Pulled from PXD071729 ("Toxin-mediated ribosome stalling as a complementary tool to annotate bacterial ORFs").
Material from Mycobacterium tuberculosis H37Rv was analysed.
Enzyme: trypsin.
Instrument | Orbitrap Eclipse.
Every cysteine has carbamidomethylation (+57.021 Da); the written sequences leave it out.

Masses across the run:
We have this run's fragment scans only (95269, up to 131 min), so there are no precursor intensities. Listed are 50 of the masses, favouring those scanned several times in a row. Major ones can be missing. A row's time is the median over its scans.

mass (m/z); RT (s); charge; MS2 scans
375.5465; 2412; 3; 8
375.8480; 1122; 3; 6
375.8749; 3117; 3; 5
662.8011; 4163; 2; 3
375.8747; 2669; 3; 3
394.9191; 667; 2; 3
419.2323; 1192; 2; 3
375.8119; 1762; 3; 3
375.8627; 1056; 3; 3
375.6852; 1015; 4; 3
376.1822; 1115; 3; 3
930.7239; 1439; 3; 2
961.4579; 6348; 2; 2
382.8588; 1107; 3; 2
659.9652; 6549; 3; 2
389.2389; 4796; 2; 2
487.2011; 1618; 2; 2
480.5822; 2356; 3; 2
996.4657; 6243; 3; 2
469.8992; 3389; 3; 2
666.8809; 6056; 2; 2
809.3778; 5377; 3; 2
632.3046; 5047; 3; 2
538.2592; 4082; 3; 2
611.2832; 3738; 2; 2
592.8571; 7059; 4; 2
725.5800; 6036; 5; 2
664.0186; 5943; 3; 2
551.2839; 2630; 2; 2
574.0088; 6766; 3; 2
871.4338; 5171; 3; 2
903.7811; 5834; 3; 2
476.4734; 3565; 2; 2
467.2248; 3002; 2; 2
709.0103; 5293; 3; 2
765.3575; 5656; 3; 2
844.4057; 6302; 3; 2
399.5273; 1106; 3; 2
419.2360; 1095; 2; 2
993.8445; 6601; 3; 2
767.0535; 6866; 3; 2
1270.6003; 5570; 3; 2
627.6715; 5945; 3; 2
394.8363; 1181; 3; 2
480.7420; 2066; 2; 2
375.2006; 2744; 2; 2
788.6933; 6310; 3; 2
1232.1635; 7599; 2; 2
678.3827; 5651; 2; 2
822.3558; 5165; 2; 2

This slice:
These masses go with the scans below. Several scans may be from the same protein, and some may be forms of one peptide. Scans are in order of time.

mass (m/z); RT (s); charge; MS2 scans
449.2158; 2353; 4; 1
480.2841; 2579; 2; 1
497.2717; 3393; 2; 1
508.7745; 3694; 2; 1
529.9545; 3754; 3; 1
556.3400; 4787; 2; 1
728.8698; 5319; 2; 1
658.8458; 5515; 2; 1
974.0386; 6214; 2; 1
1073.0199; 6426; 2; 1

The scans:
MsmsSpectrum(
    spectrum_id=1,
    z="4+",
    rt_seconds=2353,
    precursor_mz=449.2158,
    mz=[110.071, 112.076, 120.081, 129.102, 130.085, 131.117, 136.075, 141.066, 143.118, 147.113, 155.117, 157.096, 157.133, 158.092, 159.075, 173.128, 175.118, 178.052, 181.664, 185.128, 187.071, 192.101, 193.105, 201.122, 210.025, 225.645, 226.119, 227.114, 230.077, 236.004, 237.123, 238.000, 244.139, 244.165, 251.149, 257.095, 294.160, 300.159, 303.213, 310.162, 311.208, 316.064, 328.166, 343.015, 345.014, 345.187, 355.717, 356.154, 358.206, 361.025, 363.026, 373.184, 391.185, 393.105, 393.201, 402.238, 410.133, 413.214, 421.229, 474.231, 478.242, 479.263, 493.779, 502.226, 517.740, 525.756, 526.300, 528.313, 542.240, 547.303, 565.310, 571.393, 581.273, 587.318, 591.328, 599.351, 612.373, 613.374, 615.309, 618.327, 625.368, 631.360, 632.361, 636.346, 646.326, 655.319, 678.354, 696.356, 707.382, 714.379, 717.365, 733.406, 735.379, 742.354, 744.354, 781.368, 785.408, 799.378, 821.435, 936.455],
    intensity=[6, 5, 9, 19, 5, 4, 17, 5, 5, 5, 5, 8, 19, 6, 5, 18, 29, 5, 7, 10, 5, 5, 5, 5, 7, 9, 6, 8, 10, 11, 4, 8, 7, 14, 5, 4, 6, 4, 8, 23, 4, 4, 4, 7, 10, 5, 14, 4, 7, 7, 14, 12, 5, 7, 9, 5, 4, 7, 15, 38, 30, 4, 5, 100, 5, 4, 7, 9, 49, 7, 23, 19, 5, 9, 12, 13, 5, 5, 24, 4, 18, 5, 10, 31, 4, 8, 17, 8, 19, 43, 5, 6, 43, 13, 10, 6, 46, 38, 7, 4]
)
Marked peaks:
175.118 → y_1
303.213 → y_2
225.645 → y_3++
565.310 → y_4
636.346 → y_5
707.382 → y_6
821.435 → y_7
936.455 → y_8
525.756 → y_9++
244.139 → b_2
373.184 → b_3
502.226 → b_4
615.309 → b_5
744.354 → b_6
158.092 → y_1-NH3
547.303 → y_4-H2O
618.327 → y_5-H2O
310.162 → y_5-NH3++
581.273 → y_10-H2O++
227.114 → b_2-NH3
356.154 → b_3-NH3
345.187 → a_3
474.231 → a_4
587.318 → a_5
120.081 → imm(F)
Peptide candidates:
- SREEIENDNAADFKR (0.99)
Likely co-fragmented peptide: LADAGLNPK, 2+, precursor 449.75. Ions: y_1 147.113, b_2 185.128, y_2 244.165, y_3 358.206, y_5 528.313, y_6 599.351, y_7 714.379

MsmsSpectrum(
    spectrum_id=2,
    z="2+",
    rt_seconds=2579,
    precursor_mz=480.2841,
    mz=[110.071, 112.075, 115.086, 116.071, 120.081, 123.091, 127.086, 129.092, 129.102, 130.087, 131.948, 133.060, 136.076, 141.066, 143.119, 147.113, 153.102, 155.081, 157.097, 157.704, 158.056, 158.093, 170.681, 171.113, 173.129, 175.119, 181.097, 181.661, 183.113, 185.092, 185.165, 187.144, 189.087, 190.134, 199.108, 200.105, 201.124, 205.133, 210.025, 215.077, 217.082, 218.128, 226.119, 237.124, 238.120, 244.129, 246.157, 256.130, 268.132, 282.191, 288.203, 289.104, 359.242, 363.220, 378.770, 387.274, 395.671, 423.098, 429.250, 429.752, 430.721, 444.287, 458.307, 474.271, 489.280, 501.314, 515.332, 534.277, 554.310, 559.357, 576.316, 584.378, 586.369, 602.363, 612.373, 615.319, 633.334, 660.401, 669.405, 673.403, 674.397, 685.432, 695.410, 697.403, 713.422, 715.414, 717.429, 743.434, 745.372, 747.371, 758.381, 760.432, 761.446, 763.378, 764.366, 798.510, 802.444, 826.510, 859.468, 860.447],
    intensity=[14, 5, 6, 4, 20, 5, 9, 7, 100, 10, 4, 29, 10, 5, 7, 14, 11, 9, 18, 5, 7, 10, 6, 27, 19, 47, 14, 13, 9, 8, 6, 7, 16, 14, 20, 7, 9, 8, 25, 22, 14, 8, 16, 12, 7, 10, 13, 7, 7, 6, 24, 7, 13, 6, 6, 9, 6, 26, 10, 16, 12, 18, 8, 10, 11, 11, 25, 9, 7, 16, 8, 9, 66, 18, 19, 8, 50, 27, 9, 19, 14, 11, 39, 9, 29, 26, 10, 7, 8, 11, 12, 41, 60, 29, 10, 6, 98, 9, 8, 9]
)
Marked peaks: none made
Peptide candidates: not identified
Part of the spectrum fits: TPSATAALAR, 2+, precursor 479.77. Ions: y_1 175.119, b_2 199.108, y_2 246.157, y_3 359.242, y_5 501.314, y_6 602.363, y_7 673.403, y_8 760.432

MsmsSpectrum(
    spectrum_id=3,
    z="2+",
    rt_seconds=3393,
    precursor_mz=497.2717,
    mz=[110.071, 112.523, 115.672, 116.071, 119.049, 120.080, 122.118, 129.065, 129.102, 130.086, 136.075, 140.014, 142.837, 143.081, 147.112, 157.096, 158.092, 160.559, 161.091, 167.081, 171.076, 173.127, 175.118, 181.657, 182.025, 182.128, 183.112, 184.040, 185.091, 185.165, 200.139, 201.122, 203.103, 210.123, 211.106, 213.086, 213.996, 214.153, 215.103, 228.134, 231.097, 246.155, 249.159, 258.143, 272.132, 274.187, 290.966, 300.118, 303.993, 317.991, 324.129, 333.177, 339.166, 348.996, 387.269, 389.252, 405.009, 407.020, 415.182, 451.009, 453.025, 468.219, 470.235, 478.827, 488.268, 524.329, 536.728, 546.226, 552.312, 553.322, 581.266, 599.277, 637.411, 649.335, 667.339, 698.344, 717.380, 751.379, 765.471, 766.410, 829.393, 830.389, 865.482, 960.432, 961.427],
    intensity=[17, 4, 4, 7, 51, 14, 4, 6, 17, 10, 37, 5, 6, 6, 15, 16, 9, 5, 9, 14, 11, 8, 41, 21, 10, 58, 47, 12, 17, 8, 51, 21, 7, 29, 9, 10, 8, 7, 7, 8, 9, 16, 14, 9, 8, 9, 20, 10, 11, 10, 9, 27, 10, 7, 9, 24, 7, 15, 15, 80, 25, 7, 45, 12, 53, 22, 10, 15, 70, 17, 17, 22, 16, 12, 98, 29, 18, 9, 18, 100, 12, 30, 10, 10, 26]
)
Marked peaks:
175.118 → y_1
389.252 → y_3
552.312 → y_4
667.339 → y_5
766.410 → y_6
865.482 → y_7
228.134 → b_2
158.092 → y_1-NH3
649.335 → y_5-H2O
210.123 → b_2-H2O
211.106 → b_2-NH3
200.139 → a_2
488.268 → p-H2O++
136.075 → imm(Y)
Peptide candidates:
- QVVDYTLR (0.99)
Likely co-fragmented peptide: LPSTEMMVEHGEK, 3+, precursor 496.57. Ions: y_1 147.112, y_3 333.177, y_4 470.235, y_5 599.277, y_6 698.344, y_8 960.432

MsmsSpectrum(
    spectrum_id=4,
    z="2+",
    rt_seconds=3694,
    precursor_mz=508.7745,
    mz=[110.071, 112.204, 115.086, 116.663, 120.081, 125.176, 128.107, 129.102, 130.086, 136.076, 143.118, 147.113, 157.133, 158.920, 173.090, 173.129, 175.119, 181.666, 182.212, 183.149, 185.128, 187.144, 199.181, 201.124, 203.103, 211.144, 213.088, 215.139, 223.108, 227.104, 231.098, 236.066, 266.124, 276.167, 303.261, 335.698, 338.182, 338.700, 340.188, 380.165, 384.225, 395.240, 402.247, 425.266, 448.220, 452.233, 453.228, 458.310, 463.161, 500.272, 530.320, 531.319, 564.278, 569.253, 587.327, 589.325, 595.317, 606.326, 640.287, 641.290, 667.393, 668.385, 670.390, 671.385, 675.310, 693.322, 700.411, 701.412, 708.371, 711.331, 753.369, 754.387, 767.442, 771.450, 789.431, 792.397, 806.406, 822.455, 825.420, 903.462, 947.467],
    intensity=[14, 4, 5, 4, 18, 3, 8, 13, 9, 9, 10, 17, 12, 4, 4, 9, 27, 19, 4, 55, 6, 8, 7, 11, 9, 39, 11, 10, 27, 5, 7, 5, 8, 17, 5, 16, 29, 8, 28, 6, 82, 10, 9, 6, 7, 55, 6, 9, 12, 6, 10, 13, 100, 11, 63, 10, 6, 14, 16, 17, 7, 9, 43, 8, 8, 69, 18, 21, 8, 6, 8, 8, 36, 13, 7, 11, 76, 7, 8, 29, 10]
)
Marked peaks:
175.119 → y_1
338.182 → y_2
564.278 → y_4
693.322 → y_5
806.406 → y_6
903.462 → y_7
452.233 → y_7++
211.144 → b_2
675.310 → y_5-H2O
183.149 → a_2
340.188 → int. PLE
136.076 → imm(Y)
Peptide candidates:
- LPLEPEYR (0.99)
Likely co-fragmented peptide: MTHQAAIALGQNLR, 3+, precursor 508.61. Ions: y_3 402.247, b_5 569.253, y_5 587.327, b_6 640.287, y_6 700.411, b_7 753.369, y_7 771.450

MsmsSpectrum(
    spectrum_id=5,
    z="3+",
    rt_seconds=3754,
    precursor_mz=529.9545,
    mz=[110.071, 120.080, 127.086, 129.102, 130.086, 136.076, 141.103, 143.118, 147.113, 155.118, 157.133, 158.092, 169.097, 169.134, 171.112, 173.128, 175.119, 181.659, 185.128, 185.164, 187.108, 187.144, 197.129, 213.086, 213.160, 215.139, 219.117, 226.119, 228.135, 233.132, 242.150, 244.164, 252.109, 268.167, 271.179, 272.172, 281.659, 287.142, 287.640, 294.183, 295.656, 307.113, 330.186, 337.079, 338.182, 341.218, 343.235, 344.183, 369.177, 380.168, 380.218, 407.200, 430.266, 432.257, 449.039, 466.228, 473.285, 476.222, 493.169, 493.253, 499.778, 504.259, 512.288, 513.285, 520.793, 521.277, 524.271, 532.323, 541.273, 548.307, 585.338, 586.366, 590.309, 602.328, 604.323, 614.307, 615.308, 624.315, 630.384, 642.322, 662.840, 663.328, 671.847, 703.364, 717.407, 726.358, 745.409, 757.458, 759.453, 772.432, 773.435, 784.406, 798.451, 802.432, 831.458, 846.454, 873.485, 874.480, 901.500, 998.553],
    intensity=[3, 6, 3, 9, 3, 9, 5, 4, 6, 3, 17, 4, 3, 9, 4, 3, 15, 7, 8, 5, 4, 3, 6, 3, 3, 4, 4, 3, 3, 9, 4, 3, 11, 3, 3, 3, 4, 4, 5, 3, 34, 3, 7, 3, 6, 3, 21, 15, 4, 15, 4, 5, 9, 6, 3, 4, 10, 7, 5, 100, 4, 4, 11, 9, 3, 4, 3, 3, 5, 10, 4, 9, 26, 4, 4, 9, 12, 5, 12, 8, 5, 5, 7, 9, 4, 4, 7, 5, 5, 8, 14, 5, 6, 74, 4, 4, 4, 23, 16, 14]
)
Marked peaks:
147.113 → y_1
343.235 → y_3
430.266 → y_4
630.384 → y_6
745.409 → y_7
802.432 → y_8
901.500 → y_9
998.553 → y_10
499.778 → y_10++
548.307 → y_11++
252.109 → b_2
380.168 → b_3
493.253 → b_4
590.309 → b_5
295.656 → b_5++
344.183 → b_6++
671.847 → b_13++
129.102 → y_1-H2O
130.086 → y_1-NH3
476.222 → b_4-NH3
287.142 → b_5-NH3++
614.307 → b_12-H2O++
662.840 → b_13-H2O++
663.328 → b_13-NH3++
169.134 → int. PV-CO
197.129 → int. PV
242.150 → int. QL
294.183 → int. PPV
369.177 → int. PVGD
466.228 → int. PPVGD
110.071 → imm(H)
Peptide candidates:
- NHQLPPVGDVTSPVK (0.99)

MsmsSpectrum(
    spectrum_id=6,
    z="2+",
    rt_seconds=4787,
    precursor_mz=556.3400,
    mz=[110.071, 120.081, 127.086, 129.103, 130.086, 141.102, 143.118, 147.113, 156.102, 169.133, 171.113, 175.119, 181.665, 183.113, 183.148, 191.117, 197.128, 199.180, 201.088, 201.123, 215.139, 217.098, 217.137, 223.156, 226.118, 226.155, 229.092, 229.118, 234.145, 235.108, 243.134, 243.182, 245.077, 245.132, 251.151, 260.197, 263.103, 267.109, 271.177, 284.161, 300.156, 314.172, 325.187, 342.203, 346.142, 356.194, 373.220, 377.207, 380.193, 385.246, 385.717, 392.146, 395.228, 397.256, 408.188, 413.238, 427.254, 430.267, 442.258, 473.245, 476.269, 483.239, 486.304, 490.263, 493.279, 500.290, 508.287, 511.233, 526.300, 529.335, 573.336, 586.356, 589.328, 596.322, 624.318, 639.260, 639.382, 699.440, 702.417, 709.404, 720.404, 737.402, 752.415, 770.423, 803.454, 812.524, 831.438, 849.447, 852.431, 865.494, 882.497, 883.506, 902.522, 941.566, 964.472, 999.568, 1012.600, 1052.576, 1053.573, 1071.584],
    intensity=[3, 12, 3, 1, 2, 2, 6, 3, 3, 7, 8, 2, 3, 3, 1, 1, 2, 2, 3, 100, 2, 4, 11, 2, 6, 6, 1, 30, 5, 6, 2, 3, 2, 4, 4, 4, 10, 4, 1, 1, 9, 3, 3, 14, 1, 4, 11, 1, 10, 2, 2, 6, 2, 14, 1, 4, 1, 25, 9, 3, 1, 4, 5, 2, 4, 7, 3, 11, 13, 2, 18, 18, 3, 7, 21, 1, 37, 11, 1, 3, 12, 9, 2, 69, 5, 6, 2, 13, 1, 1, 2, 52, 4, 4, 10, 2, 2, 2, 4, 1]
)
Marked peaks:
147.113 → y_1
234.145 → y_2
430.267 → y_4
529.335 → y_5
586.356 → y_6
699.440 → y_7
812.524 → y_8
941.566 → y_9
1012.600 → y_10
171.113 → b_2
300.156 → b_3
413.238 → b_4
129.103 → y_1-H2O
130.086 → y_1-NH3
395.228 → b_4-H2O
143.118 → a_2
385.246 → a_4
Peptide candidates:
- VAELLGVPVSK (0.90)
Likely co-fragmented peptide: DIIMLEHIK, 2+, precursor 556.31. Ions: b_2 229.118, y_2 260.197, b_3 342.203, y_3 397.256, b_4 473.245, y_4 526.300, y_5 639.382, y_6 770.423, b_7 852.431, y_7 883.506

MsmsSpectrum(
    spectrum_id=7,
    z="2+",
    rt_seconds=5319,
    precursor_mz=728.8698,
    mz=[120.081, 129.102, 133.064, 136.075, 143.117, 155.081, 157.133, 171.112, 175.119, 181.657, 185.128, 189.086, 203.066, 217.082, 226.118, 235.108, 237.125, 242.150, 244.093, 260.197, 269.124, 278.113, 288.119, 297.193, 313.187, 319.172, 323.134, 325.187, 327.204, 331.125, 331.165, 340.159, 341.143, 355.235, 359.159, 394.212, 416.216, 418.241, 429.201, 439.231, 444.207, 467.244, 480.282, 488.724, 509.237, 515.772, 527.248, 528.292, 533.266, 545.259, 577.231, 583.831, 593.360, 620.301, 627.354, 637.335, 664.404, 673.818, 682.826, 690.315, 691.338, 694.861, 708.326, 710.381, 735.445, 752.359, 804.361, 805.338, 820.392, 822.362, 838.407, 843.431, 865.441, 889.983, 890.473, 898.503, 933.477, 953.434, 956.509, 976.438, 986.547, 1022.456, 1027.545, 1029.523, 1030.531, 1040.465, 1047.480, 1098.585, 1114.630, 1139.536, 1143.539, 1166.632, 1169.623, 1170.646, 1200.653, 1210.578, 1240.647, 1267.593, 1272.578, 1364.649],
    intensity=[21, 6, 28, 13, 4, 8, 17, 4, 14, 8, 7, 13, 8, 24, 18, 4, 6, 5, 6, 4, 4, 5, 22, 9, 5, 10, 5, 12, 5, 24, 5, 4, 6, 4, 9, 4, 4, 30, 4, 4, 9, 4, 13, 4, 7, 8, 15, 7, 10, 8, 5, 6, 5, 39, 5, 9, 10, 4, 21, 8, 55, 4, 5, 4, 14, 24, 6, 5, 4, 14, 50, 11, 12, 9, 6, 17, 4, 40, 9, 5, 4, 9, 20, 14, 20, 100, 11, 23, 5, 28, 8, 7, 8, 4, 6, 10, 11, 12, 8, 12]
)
Marked peaks:
260.197 → y_2
480.282 → y_4
593.360 → y_5
664.404 → y_6
735.445 → y_7
898.503 → y_8
1027.545 → y_9
1098.585 → y_10
1169.623 → y_11
1240.647 → y_12
217.082 → b_2
288.119 → b_3
359.159 → b_4
129.102 → y_1-H2O
341.143 → b_4-H2O
189.086 → a_2
136.075 → imm(Y)
Peptide candidates:
- SEAAAEYAALGYLK (0.99)

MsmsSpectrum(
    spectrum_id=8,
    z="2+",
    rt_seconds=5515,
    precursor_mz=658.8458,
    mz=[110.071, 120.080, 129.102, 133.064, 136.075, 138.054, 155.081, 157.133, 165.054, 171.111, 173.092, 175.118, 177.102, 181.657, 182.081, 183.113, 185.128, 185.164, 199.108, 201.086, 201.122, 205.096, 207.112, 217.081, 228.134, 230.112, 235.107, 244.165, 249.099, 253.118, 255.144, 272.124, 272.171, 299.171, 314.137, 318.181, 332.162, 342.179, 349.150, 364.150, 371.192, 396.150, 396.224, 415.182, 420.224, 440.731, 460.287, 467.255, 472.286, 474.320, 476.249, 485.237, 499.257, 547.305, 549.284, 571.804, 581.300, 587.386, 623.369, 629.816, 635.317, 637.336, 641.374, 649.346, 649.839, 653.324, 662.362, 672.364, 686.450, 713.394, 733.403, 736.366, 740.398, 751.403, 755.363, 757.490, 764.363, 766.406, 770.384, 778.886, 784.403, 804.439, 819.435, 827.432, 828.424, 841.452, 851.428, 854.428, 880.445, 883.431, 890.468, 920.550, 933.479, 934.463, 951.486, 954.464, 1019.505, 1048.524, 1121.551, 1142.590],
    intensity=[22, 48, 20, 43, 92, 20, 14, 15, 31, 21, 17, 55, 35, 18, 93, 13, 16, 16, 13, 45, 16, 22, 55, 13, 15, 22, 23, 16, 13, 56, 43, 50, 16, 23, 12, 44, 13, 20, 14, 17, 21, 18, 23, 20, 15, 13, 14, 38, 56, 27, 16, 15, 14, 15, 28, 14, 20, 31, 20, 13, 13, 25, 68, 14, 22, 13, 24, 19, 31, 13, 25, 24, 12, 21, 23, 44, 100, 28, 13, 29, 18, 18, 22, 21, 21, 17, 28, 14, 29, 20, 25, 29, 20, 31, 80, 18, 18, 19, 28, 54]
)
Marked peaks:
182.081 → y_1
253.118 → y_2
201.086 → b_2
272.124 → b_3
371.192 → b_4
485.237 → b_5
653.324 → b_7
766.406 → b_8
880.445 → b_9
951.486 → b_10
235.107 → y_2-H2O
635.317 → b_7-H2O
933.479 → b_10-H2O
934.463 → b_10-NH3
173.092 → a_2
649.839 → p-H2O++
299.171 → int. ALN
396.224 → int. NPAL
136.075 → imm(Y)
Peptide candidates:
- AEAVNPALNALAY (0.99)

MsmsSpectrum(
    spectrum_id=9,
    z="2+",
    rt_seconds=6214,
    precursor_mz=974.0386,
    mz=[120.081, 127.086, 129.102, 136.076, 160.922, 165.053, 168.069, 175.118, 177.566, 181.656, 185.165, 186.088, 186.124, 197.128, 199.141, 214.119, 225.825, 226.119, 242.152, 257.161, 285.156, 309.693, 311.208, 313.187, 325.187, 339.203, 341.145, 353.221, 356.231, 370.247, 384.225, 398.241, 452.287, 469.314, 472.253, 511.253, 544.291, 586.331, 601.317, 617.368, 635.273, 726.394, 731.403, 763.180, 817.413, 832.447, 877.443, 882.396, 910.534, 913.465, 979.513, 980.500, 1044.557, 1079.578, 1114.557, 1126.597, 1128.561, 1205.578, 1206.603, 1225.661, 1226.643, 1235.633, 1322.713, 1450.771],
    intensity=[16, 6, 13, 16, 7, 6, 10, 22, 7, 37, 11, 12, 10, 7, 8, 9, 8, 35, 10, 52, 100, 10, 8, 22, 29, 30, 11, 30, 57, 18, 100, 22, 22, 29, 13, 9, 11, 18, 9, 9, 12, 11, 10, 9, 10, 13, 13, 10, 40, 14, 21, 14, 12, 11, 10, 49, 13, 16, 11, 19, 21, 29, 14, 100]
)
Marked peaks:
617.368 → y_6
731.403 → y_7
832.447 → y_8
979.513 → y_9
1126.597 → y_10
1225.661 → y_11
1450.771 → y_13
186.088 → b_3
285.156 → b_4
384.225 → b_5
129.102 → y_1-H2O
257.161 → a_4
356.231 → a_5
214.119 → int. GGV
313.187 → int. GGVV
325.187 → int. PQV
339.203 → int. IPQ
472.253 → int. PQVF
120.081 → imm(F)
Peptide candidates:
- AGGVVIPQVFFTNSGQVVK (0.99)

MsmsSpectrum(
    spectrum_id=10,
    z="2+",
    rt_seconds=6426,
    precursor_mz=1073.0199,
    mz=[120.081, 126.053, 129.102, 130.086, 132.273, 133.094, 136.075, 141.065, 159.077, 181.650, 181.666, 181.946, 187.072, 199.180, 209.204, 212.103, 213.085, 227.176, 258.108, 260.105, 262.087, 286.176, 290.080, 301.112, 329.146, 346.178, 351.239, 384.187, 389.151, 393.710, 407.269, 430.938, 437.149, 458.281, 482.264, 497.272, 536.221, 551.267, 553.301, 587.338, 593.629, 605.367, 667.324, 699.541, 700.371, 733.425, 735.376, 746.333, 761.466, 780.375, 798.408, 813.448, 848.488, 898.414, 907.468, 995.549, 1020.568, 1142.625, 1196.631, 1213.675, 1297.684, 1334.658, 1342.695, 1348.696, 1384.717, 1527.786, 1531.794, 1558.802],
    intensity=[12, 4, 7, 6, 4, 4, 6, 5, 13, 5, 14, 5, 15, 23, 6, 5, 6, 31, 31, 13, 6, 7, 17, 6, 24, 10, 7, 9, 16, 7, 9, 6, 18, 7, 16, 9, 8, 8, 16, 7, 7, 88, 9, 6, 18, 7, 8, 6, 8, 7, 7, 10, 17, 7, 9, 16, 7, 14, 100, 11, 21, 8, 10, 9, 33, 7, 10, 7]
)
Marked peaks:
407.269 → y_3
605.367 → y_5
848.488 → y_8
995.549 → y_9
1142.625 → y_10
1213.675 → y_11
1342.695 → y_12
1527.786 → y_14
187.072 → b_2
258.108 → b_3
329.146 → b_4
129.102 → y_1-H2O
130.086 → y_1-NH3
1196.631 → y_11-NH3
159.077 → a_2
260.105 → int. AMG
346.178 → int. PTF
120.081 → imm(F)
Peptide candidates:
- DAAAMGTGQEAFFSGVPTFIK (0.99)
Likely co-fragmented peptide: LLVCEFSTPTNALFATAYK, 2+, precursor 1073.55. Ions: b_2 227.176, y_4 482.264, y_5 553.301, y_6 700.371, y_7 813.448, y_12 1297.684, y_13 1384.717

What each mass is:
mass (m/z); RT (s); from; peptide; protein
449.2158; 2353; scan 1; SREEIENDNAADFKR; endopeptidase La (O53340)
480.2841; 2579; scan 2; no label; -
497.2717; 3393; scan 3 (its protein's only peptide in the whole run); QVVDYTLR; DUF5318 domain-containing protein (A0A2I7W2B8) (rests on one peptide)
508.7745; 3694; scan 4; LPLEPEYR; amiC
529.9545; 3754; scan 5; NHQLPPVGDVTSPVK; amiC
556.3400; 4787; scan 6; VAELLGVPVSK; Rv2175c
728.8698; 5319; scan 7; SEAAAEYAALGYLK; endopeptidase La (O53340)
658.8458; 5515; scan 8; AEAVNPALNALAY; amiC
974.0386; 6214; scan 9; AGGVVIPQVFFTNSGQVVK; Rv2175c
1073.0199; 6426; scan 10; DAAAMGTGQEAFFSGVPTFIK; amiC

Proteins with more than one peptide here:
- Scans 1 and 7: 2 peptides of endopeptidase La (Rv3194c, O53340). These scans cover residues 103-131 of its 340 residues.
- Scans 4, 5, 8 and 10: 4 peptides of Putative amidase AmiC (amiC, P9WQ95). These scans cover residues 42-54, 62-82, 201-208 and 240-254 of its 473 residues.
- Scans 6 and 9: 2 peptides of DNA-binding protein Rv2175c (Rv2175c, O53509). These scans cover residues 35-45 and 61-79 of its 146 residues.